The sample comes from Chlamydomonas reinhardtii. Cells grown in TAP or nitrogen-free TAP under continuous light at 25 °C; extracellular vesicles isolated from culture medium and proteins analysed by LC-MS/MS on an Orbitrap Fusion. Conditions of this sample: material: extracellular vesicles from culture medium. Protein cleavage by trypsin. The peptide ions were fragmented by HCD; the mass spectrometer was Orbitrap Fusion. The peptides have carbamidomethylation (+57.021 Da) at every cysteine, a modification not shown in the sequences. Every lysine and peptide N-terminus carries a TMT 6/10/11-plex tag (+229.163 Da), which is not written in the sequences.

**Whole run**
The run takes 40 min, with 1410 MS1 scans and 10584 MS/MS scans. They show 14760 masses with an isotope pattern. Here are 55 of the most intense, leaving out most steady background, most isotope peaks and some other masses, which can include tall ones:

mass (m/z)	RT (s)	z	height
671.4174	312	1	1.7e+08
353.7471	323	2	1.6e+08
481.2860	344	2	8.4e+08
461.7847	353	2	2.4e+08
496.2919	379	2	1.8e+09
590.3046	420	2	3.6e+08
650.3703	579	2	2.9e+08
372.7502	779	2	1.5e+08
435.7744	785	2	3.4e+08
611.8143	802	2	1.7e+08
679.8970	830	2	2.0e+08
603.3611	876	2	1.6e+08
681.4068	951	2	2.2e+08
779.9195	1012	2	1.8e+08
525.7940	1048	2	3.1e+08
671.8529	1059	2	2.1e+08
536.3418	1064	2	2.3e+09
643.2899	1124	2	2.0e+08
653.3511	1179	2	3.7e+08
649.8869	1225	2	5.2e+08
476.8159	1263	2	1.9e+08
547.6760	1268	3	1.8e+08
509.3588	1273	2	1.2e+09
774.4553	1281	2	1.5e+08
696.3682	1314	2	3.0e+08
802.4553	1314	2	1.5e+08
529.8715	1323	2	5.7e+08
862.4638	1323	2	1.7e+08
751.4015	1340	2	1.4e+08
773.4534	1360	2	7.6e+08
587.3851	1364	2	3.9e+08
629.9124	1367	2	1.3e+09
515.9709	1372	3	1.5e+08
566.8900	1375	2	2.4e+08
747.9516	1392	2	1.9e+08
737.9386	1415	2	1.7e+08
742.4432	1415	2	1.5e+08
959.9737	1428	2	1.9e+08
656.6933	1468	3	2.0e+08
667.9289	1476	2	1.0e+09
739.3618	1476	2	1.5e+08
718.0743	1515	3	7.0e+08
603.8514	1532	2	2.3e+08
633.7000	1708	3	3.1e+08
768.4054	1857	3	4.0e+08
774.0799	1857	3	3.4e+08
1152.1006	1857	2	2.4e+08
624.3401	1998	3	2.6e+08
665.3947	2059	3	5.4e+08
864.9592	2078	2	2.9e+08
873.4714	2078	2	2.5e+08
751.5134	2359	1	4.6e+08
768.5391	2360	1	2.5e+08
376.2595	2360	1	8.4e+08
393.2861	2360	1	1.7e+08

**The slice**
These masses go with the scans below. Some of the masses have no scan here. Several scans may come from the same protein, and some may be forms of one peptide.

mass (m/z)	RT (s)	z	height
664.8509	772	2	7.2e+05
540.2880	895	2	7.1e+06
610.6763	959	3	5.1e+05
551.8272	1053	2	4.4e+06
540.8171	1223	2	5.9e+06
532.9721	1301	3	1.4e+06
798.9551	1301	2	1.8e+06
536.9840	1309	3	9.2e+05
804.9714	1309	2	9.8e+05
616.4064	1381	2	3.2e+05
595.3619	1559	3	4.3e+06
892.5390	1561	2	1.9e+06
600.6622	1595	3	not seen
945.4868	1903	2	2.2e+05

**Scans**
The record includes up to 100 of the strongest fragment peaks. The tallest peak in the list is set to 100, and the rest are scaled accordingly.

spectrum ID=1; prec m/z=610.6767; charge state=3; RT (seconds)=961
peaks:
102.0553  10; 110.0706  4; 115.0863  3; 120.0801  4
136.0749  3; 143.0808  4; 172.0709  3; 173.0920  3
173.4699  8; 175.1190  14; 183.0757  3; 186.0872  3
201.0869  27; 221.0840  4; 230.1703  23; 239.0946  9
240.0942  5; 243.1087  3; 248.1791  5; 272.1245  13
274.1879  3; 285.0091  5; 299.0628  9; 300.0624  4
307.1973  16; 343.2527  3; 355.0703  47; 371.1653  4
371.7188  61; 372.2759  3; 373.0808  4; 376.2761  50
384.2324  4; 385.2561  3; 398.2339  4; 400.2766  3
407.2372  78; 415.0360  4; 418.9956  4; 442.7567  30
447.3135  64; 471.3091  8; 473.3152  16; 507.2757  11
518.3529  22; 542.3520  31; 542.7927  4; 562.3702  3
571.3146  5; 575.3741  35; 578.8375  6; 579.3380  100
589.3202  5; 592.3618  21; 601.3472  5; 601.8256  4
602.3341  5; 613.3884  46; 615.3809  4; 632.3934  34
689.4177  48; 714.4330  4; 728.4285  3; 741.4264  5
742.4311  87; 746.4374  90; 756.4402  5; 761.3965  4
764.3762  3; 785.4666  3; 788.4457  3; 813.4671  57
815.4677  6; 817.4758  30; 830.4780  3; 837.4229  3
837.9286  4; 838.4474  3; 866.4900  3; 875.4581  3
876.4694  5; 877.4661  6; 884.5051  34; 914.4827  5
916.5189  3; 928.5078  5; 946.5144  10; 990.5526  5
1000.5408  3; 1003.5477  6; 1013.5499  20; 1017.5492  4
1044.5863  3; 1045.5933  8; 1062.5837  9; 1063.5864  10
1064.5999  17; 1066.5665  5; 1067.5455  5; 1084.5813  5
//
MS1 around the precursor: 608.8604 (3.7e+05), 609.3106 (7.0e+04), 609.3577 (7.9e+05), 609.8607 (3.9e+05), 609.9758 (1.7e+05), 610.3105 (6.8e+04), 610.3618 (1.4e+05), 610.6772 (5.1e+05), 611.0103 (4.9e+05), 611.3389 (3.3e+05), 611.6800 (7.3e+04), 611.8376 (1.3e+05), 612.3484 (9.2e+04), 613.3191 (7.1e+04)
Suggested sequence: AVAAAEAAEAGGGGAAK
Assignment confidence: near certain
Source protein: RRM domain-containing protein (CHLRE_12g546700v5, A0A2K3D6H8)
Peak assignments: imm. E = 102.0553 | AA-CO internal = 115.0863 | AA internal = 143.0808 | GGG internal = 172.0709 | AE-CO internal = 173.0920 | AE-H2O internal = 183.0757 | AGG internal = 186.0872 | AE internal = 201.0869 | intact tag = 230.1703 | AGGG internal = 243.1087 | AAE internal = 272.1245 | y1 = 376.2761 | b2 = 400.2766 | y2 = 447.3135 | b3 = 471.3091 | y3 = 518.3529 | b4 = 542.3520 | y4 = 575.3741 | b5 = 613.3884 | y5 = 632.3934 | y6 = 689.4177 | a6 = 714.4330 | b6 = 742.4311 | y7 = 746.4374 | b7 = 813.4671 | y8 = 817.4758 | b8-H2O = 866.4900 | b8 = 884.5051 | y9-H2O = 928.5078 | y9 = 946.5144 | b9 = 1013.5499 | y10 = 1017.5492 | b10-H2O = 1066.5665 | b10 = 1084.5813

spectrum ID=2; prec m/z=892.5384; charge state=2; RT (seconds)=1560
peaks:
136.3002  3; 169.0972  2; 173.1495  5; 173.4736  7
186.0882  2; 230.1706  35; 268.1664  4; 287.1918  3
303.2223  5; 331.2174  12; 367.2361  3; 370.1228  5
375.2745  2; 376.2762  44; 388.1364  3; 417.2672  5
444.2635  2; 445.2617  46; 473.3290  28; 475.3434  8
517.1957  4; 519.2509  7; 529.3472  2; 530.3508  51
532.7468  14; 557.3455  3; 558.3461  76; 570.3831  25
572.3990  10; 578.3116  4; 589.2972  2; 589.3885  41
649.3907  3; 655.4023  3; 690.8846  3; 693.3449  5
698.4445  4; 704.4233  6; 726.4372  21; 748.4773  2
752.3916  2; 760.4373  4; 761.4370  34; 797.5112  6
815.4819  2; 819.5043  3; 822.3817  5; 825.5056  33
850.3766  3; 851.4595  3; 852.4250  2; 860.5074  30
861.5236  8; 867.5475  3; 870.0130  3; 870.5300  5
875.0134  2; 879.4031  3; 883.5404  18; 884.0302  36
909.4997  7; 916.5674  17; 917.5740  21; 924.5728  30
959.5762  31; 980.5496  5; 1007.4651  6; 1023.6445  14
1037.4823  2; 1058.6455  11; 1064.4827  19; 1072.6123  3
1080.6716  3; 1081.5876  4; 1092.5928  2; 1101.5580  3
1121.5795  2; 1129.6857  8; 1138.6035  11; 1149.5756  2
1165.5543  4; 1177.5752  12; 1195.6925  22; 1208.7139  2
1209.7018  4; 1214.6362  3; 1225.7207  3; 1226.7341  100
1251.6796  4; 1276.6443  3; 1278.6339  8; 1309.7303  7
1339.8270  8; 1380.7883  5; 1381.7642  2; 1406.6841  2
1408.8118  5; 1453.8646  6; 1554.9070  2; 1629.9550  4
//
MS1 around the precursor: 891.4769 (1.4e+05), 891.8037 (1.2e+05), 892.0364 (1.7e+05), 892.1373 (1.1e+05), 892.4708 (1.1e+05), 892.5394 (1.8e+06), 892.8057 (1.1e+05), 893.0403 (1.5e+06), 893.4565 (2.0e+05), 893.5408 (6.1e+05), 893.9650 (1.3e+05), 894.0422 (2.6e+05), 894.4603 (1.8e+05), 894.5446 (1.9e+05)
Suggested sequence: TNLPAVVVGDNVK
Assignment confidence: near certain
Source protein: Uncharacterized protein (CHLRE_17g734450v5, A8IW44)
Peak assignments: PA internal = 169.0972 | intact tag = 230.1706 | PAV internal = 268.1664 | a1 = 303.2223 | b1 = 331.2174 | PAVV internal = 367.2361 | y1 = 376.2762 | a2 = 417.2672 | b2 = 445.2617 | y2 = 475.3434 | a3 = 530.3508 | b3 = 558.3461 | y3 = 589.3885 | b4 = 655.4023 | a5 = 698.4445 | y4 = 704.4233 | b5 = 726.4372 | y5 = 761.4370 | a6 = 797.5112 | b6 = 825.5056 | y6 = 860.5074 | parent-H2O^2+ = 883.5404 | parent-NH3^2+ = 884.0302 | b7 = 924.5728 | y7 = 959.5762 | b8 = 1023.6445 | y8 = 1058.6455 | b9 = 1080.6716 | y9 = 1129.6857 | b10 = 1195.6925 | y10-H2O = 1208.7139 | y10-NH3 = 1209.7018 | y10 = 1226.7341 | b11 = 1309.7303 | y11 = 1339.8270 | b12 = 1408.8118 | y12 = 1453.8646

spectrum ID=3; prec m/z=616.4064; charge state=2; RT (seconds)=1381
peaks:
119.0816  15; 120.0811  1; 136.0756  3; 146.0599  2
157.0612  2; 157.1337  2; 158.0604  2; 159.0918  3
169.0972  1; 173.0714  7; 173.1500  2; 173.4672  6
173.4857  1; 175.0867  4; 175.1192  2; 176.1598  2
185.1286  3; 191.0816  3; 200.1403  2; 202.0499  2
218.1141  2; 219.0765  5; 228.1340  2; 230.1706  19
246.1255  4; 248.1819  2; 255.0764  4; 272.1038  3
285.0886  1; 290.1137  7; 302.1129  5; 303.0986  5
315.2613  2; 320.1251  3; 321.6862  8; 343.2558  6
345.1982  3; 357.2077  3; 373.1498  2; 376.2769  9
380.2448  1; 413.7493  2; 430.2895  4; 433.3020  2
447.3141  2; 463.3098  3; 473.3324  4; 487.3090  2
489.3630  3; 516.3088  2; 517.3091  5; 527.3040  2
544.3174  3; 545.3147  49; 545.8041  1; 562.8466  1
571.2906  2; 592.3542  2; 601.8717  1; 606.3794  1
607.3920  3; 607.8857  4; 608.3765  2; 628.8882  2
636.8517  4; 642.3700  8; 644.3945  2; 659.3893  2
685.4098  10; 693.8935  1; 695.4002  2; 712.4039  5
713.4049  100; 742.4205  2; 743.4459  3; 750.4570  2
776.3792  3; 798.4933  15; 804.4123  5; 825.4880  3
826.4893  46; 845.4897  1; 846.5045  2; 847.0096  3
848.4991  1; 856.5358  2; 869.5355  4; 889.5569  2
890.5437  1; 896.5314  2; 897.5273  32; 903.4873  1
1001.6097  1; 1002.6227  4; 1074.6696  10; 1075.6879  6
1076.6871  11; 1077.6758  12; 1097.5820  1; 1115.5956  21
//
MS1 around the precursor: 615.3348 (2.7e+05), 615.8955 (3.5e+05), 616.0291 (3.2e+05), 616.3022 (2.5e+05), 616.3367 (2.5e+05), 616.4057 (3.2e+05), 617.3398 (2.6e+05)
Suggested sequence: unassigned

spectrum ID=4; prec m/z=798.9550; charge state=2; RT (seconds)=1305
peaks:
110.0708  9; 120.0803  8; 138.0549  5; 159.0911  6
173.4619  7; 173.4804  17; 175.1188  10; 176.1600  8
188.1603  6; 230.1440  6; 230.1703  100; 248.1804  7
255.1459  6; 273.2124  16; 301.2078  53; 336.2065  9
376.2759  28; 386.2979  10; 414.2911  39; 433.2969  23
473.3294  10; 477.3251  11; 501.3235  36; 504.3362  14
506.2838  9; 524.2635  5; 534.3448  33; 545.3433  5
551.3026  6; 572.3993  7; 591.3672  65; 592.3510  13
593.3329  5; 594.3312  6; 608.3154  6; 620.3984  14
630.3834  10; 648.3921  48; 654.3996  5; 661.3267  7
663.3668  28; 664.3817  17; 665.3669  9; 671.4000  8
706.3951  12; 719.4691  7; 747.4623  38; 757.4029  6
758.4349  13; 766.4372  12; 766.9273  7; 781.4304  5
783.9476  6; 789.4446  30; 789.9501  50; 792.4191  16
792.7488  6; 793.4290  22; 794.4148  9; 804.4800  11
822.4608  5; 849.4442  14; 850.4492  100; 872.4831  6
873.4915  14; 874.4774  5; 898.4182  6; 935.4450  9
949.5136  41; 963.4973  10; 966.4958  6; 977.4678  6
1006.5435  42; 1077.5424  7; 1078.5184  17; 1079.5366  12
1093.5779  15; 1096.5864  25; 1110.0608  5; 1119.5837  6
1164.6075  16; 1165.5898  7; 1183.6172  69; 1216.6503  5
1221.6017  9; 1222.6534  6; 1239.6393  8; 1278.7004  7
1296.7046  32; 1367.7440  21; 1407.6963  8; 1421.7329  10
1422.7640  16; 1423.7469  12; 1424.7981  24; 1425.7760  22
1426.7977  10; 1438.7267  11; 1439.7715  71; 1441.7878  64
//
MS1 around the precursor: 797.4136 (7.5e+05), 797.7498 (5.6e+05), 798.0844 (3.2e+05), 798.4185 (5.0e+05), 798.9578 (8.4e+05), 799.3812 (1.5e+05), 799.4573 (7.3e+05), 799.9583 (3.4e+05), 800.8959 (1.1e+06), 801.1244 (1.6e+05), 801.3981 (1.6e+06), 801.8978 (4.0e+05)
Suggested sequence: AISFVGSDSAGK
Assignment confidence: near certain
Source protein: methylmalonate-semialdehyde dehydrogenase (CoA acylating) (CHLRE_16g675650v5, A8J3L9)
Peak assignments: imm. F = 120.0803 | intact tag = 230.1703 | a1 = 273.2124 | b1 = 301.2078 | y1 = 376.2759 | a2 = 386.2979 | b2 = 414.2911 | y2 = 433.2969 | a3 = 473.3294 | b3 = 501.3235 | y3 = 504.3362 | y4 = 591.3672 | a4 = 620.3984 | b4-H2O = 630.3834 | b4 = 648.3921 | y5 = 706.3951 | a5 = 719.4691 | b5 = 747.4623 | parent-H2O^2+ = 789.9501 | y6 = 793.4290 | b6 = 804.4800 | y7 = 850.4492 | y8 = 949.5136 | b8 = 1006.5435 | b9 = 1093.5779 | y9 = 1096.5864 | b10 = 1164.6075 | y10 = 1183.6172 | y11-H2O = 1278.7004 | y11 = 1296.7046

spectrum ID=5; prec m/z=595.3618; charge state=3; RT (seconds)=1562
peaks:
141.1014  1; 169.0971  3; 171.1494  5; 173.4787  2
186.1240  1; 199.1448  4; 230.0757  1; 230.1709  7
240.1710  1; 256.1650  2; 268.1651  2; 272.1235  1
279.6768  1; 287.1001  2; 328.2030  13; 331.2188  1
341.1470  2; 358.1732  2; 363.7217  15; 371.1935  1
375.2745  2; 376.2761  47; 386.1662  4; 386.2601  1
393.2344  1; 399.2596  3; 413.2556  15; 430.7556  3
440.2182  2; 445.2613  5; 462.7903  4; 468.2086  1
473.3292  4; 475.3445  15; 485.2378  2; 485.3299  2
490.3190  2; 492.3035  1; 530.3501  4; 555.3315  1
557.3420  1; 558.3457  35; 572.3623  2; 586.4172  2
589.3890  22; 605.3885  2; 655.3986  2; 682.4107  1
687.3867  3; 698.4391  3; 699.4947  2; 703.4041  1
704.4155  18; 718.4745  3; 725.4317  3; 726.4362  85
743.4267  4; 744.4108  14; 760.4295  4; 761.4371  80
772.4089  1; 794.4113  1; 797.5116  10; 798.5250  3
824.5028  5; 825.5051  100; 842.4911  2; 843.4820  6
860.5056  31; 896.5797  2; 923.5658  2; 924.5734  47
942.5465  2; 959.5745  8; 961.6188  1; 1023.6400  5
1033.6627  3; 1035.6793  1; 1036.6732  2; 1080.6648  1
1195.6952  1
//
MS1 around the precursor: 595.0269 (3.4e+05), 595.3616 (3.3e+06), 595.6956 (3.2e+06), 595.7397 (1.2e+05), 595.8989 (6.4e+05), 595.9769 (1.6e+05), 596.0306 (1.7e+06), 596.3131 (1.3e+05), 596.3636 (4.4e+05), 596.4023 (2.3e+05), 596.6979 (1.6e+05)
Same neutral mass as scan 2, at another charge and at about the same time. Shared peaks include that scan's b10, y1, y2, y3, y4, y5, y6 and y7.
Suggested sequence: TNLPAVVVGDNVK
Assignment confidence: near certain
Source protein: Uncharacterized protein (CHLRE_17g734450v5, A8IW44)
Peak assignments: PA-CO internal = 141.1014 | PA internal = 169.0971 | VV-CO internal = 171.1494 | VV internal = 199.1448 | DN internal = 230.0757 | intact tag = 230.1709 | VVG internal = 256.1650 | PAV internal = 268.1651 | VGD internal = 272.1235 | GDN internal = 287.1001 | b1 = 331.2188 | VVGD internal = 371.1935 | y1 = 376.2761 | VGDN internal = 386.1662 | y6^2+ = 430.7556 | b2 = 445.2613 | y2 = 475.3445 | a3 = 530.3501 | b3 = 558.3457 | y3-NH3 = 572.3623 | y3 = 589.3890 | b4 = 655.3986 | y4-NH3 = 687.3867 | a5 = 698.4391 | y4 = 704.4155 | b5 = 726.4362 | y5-H2O = 743.4267 | y5-NH3 = 744.4108 | y5 = 761.4371 | a6 = 797.5116 | b6 = 825.5051 | y6-H2O = 842.4911 | y6-NH3 = 843.4820 | y6 = 860.5056 | a7 = 896.5797 | b7 = 924.5734 | y7-NH3 = 942.5465 | y7 = 959.5745 | b8 = 1023.6400 | b9 = 1080.6648 | b10 = 1195.6952

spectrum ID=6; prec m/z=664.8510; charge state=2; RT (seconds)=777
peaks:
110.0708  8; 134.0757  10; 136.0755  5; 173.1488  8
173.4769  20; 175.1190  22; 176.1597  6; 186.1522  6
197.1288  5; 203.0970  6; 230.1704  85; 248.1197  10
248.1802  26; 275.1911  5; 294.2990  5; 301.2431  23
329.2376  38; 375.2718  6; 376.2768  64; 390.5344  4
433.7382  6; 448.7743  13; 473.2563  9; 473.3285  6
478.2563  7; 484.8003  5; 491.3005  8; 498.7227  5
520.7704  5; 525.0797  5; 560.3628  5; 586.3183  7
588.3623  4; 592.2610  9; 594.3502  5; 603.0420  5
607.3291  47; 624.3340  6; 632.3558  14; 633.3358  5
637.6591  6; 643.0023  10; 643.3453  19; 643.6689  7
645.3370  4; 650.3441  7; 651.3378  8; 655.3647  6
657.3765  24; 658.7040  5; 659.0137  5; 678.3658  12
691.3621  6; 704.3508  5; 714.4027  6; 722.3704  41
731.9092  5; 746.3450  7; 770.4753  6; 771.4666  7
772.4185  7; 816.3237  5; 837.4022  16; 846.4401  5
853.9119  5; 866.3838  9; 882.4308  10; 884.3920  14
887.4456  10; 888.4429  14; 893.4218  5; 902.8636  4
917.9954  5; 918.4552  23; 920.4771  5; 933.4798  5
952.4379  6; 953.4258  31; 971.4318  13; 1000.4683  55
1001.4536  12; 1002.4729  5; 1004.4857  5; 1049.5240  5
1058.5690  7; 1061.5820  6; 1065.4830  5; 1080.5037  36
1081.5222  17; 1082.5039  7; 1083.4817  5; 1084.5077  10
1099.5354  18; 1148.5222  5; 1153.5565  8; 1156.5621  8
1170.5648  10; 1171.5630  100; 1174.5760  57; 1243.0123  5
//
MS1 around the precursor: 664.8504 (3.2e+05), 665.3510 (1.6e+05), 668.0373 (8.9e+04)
Suggested sequence: VYDACDK
Assignment confidence: near certain
Source protein: Uncharacterized protein (CHLRE_05g232100v5, A0A2K3DRX7)
Peak assignments: imm. Y = 136.0755 | intact tag = 230.1704 | a1 = 301.2431 | b1 = 329.2376 | y1 = 376.2768 | y2 = 491.3005 | b3 = 607.3291 | y3 = 651.3378 | b4 = 678.3658 | y4-H2O = 704.3508 | y4 = 722.3704 | y5 = 837.4022 | b6 = 953.4258 | y6 = 1000.4683

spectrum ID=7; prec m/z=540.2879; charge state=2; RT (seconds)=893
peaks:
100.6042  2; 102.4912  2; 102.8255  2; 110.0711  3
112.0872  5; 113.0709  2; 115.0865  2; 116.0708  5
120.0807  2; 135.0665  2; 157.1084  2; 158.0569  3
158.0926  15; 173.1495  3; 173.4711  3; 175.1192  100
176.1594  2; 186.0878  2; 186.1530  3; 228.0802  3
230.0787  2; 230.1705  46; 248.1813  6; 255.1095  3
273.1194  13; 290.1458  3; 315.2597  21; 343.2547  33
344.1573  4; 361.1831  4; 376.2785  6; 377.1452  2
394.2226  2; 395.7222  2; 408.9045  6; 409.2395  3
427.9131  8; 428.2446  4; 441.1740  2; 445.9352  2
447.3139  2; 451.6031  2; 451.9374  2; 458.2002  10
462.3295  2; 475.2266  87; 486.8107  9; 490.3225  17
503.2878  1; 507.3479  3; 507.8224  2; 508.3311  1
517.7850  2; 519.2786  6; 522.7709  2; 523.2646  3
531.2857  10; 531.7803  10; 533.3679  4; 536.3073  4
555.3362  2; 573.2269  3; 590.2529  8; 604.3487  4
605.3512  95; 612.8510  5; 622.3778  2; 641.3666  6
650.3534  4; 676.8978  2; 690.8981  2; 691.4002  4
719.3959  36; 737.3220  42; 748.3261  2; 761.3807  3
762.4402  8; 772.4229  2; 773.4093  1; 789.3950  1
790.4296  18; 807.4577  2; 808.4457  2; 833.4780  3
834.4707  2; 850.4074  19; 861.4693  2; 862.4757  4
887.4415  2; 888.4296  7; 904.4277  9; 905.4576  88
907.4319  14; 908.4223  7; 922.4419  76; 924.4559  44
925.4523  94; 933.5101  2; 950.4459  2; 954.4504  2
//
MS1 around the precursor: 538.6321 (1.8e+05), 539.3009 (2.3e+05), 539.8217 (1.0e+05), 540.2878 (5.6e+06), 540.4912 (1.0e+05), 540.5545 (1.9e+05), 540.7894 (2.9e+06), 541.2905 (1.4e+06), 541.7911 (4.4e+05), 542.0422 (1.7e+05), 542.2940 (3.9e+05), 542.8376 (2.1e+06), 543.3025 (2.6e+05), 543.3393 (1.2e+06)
Suggested sequence: IFDNADR
Assignment confidence: near certain
Source protein: Vta1/callose synthase N-terminal domain-containing protein (CHLRE_03g145227v5, A0A2K3DVA8)
Peak assignments: imm. R-NH3 = 112.0872 | imm. F = 120.0807 | y1-H2O = 157.1084 | y1-NH3 = 158.0926 | y1 = 175.1192 | NA internal = 186.0878 | DN internal = 230.0787 | intact tag = 230.1705 | y2-NH3 = 273.1194 | y2 = 290.1458 | a1 = 315.2597 | b1 = 343.2547 | y3-NH3 = 344.1573 | y3 = 361.1831 | FDN internal = 377.1452 | y4-NH3 = 458.2002 | a2 = 462.3295 | y4 = 475.2266 | b2 = 490.3225 | parent-H2O^2+ = 531.2857 | parent-NH3^2+ = 531.7803 | y5-NH3 = 573.2269 | y5 = 590.2529 | b3 = 605.3512 | a4 = 691.4002 | b4 = 719.3959 | y6 = 737.3220 | a5 = 762.4402 | b5-H2O = 772.4229 | b5-NH3 = 773.4093 | b5 = 790.4296 | b6-H2O = 887.4415 | b6-NH3 = 888.4296 | b6 = 905.4576

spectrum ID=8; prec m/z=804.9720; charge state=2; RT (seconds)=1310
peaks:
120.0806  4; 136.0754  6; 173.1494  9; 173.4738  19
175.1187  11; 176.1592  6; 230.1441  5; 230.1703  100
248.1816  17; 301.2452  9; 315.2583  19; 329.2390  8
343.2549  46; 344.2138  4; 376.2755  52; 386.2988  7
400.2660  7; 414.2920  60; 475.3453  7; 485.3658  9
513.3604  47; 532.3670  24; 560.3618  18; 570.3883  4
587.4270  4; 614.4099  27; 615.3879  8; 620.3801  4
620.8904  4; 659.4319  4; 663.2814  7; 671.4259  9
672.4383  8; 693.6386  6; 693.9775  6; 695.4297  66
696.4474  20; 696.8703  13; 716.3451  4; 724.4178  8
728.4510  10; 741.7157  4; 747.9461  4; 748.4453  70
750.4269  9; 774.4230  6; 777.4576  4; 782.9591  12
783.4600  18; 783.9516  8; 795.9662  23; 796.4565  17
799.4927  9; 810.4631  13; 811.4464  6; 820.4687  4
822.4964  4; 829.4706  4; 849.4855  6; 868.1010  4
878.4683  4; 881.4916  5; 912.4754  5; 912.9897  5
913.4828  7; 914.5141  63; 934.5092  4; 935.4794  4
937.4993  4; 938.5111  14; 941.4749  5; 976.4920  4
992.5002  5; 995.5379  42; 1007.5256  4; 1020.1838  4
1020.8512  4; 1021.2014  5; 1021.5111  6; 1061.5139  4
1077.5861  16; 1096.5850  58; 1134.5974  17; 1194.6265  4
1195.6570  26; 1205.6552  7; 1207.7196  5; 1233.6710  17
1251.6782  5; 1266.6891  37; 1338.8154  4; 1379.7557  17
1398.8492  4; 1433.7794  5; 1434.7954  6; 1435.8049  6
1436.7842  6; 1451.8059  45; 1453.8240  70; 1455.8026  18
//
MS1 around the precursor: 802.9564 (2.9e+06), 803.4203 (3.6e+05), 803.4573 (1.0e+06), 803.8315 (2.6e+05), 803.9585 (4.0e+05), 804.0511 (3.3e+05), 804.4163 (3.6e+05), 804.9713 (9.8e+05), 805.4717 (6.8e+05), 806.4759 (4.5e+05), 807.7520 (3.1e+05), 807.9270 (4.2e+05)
Suggested sequence: LAVTGGADYGVK
Assignment confidence: near certain
Source protein: Uncharacterized protein (CHLRE_08g382620v5, A0A2K3DI66)
Peak assignments: imm. Y = 136.0754 | intact tag = 230.1703 | a1 = 315.2583 | b1 = 343.2549 | y1 = 376.2755 | a2 = 386.2988 | b2 = 414.2920 | y2 = 475.3453 | a3 = 485.3658 | b3 = 513.3604 | y3 = 532.3670 | b4 = 614.4099 | b5 = 671.4259 | y4 = 695.4297 | b6 = 728.4510 | parent-H2O^2+ = 795.9662 | parent-NH3^2+ = 796.4565 | b7 = 799.4927 | y5 = 810.4631 | y6 = 881.4916 | b8 = 914.5141 | y7 = 938.5111 | y8 = 995.5379 | b9 = 1077.5861 | y9 = 1096.5850 | b10 = 1134.5974 | y10 = 1195.6570 | b11 = 1233.6710 | y11 = 1266.6891

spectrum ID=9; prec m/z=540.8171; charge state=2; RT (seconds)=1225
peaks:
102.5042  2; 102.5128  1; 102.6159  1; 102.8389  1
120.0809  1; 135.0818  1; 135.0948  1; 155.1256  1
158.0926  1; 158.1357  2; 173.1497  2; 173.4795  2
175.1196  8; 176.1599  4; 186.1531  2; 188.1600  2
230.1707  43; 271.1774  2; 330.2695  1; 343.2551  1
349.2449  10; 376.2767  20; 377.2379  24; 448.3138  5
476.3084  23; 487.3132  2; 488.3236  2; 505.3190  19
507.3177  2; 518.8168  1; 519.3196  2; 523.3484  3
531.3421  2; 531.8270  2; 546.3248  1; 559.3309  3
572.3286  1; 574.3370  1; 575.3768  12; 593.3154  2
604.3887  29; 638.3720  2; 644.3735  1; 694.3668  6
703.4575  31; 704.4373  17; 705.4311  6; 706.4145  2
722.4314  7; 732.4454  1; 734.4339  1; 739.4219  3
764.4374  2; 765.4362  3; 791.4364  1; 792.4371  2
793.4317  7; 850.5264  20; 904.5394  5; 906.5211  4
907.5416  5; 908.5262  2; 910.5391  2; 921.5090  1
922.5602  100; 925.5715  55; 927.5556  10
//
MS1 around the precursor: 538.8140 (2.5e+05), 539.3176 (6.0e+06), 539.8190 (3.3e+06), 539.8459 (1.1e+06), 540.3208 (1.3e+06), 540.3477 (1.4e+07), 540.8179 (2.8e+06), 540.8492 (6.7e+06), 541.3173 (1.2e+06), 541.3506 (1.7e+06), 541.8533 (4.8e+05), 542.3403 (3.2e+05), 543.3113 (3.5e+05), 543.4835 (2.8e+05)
Suggested sequence: SFETVLR
Assignment confidence: very likely
Source protein: Eukaryotic translation initiation factor 2 subunit beta (CHLRE_12g531550v5, A0A2K3D4U8)
Peak assignments: imm. F = 120.0809 | y1-NH3 = 158.0926 | y1 = 175.1196 | intact tag = 230.1707 | y2-NH3 = 271.1774 | y4 = 488.3236 | b3 = 593.3154 | b4 = 694.3668 | y6 = 764.4374 | a5 = 765.4362 | b5 = 793.4317 | b6 = 906.5211

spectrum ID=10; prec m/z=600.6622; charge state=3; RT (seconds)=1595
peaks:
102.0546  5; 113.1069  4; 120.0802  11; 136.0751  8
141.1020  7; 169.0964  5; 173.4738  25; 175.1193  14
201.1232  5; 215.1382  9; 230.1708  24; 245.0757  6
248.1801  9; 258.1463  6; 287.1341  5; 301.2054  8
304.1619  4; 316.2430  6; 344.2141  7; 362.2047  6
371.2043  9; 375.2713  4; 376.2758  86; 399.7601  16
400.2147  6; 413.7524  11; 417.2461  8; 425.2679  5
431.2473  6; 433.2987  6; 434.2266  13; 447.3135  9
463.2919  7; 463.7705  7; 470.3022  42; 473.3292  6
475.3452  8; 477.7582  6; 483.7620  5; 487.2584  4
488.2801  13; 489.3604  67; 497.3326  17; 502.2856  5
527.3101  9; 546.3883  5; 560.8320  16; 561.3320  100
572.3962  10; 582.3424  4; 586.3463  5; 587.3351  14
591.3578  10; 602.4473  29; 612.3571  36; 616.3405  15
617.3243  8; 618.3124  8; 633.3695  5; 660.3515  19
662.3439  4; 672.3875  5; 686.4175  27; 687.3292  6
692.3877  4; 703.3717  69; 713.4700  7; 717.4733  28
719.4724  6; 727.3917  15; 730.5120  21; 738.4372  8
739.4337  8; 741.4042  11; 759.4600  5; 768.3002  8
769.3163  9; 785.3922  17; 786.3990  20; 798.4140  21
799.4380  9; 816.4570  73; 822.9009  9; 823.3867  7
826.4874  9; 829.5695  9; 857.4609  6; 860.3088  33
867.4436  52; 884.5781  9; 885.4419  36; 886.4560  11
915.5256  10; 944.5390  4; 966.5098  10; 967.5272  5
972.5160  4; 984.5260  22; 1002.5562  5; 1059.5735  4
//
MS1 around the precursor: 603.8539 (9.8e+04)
Suggested sequence: APVDEGSVLSQALER
Assignment confidence: near certain
Source protein: EF-hand domain-containing protein (CHLRE_06g306750v5, A0A2K3DRE3)
Peak assignments: imm. E = 102.0546 | y1 = 175.1193 | intact tag = 230.1708 | y2-NH3 = 287.1341 | b1 = 301.2054 | y2 = 304.1619 | y3-NH3 = 400.2147 | y3 = 417.2461 | y4 = 488.2801 | b3 = 497.3326 | b4 = 612.3571 | y5 = 616.3405 | y6 = 703.3717 | b5 = 741.4042 | b6 = 798.4140 | y7-NH3 = 799.4380 | y7 = 816.4570 | a7 = 857.4609 | b7-H2O = 867.4436 | b7 = 885.4419 | y8 = 915.5256 | b8-H2O = 966.5098 | b8 = 984.5260 | y9 = 1002.5562 | y10 = 1059.5735

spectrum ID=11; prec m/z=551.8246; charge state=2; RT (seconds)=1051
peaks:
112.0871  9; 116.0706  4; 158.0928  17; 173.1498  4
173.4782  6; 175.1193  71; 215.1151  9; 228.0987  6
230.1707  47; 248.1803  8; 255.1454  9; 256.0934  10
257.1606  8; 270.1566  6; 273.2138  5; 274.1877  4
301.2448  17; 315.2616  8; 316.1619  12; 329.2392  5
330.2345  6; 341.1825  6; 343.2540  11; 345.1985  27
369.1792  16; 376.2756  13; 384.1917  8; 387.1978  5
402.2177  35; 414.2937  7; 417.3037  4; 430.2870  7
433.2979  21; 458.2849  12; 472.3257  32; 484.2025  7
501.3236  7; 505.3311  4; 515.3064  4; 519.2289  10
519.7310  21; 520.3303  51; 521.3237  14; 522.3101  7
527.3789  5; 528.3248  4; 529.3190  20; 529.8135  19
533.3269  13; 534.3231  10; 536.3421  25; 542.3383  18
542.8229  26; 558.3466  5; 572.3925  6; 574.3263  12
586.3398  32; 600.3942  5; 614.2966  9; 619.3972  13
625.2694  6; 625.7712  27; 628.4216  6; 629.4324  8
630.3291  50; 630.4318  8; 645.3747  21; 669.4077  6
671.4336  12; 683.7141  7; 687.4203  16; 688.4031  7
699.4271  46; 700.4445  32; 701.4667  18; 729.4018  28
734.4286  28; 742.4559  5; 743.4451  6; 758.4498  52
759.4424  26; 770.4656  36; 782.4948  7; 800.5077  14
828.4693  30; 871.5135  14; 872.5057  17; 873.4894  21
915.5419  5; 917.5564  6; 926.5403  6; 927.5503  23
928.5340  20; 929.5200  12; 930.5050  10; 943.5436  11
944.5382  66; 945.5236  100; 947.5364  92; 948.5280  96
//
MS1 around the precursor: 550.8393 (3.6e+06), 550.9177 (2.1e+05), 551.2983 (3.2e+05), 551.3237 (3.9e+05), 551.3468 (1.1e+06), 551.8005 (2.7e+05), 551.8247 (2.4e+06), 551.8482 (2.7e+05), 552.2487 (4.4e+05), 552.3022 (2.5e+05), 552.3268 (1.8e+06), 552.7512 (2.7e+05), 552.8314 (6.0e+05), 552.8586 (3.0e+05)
Suggested sequence: DLAGLATGR
Assignment confidence: near certain
Source protein: non-specific serine/threonine protein kinase (CHLRE_07g317300v5, A0A2K3DIS2)
Peak assignments: imm. R-NH3 = 112.0871 | y1-NH3 = 158.0928 | y1 = 175.1193 | y2-NH3 = 215.1151 | intact tag = 230.1707 | y3-NH3 = 316.1619 | b1 = 345.1985 | y4-NH3 = 387.1978 | a2 = 430.2870 | b2 = 458.2849 | a3 = 501.3236 | b3 = 529.3190 | parent-H2O^2+ = 542.8229 | a4 = 558.3466 | y6 = 574.3263 | b4 = 586.3398 | y7 = 645.3747 | a5 = 671.4336 | b5 = 699.4271 | y8 = 758.4498 | b6 = 770.4656 | b7 = 871.5135 | b8 = 928.5340

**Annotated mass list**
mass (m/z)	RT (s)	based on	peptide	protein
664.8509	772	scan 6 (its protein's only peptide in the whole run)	VYDACDK	Uncharacterized protein (A0A2K3DRX7) (rests on one peptide)
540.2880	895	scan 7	IFDNADR	Vta1/callose synthase N-terminal domain-containing protein (A0A2K3DVA8)
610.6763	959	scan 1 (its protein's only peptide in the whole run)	AVAAAEAAEAGGGGAAK	RRM domain-containing protein (A0A2K3D6H8) (rests on one peptide)
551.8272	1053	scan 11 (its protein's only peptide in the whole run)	DLAGLATGR	non-specific serine/threonine protein kinase (A0A2K3DIS2) (rests on one peptide)
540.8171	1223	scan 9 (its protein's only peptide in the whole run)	SFETVLR	Eukaryotic translation initiation factor 2 subunit beta (A0A2K3D4U8) (rests on one peptide)
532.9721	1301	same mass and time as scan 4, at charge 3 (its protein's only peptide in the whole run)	AISFVGSDSAGK	methylmalonate-semialdehyde dehydrogenase (CoA acylating) (A8J3L9) (rests on one peptide)
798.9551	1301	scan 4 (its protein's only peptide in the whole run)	AISFVGSDSAGK	methylmalonate-semialdehyde dehydrogenase (CoA acylating) (A8J3L9) (rests on one peptide)
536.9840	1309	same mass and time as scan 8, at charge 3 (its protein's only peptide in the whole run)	LAVTGGADYGVK	Uncharacterized protein (A0A2K3DI66) (rests on one peptide)
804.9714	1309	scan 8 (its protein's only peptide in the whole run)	LAVTGGADYGVK	Uncharacterized protein (A0A2K3DI66) (rests on one peptide)
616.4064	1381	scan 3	no label	-
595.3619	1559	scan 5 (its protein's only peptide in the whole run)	TNLPAVVVGDNVK	Uncharacterized protein (A8IW44) (rests on one peptide)
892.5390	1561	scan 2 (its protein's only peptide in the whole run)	TNLPAVVVGDNVK	Uncharacterized protein (A8IW44) (rests on one peptide)
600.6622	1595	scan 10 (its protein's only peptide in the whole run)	APVDEGSVLSQALER	EF-hand domain-containing protein (A0A2K3DRE3) (rests on one peptide)
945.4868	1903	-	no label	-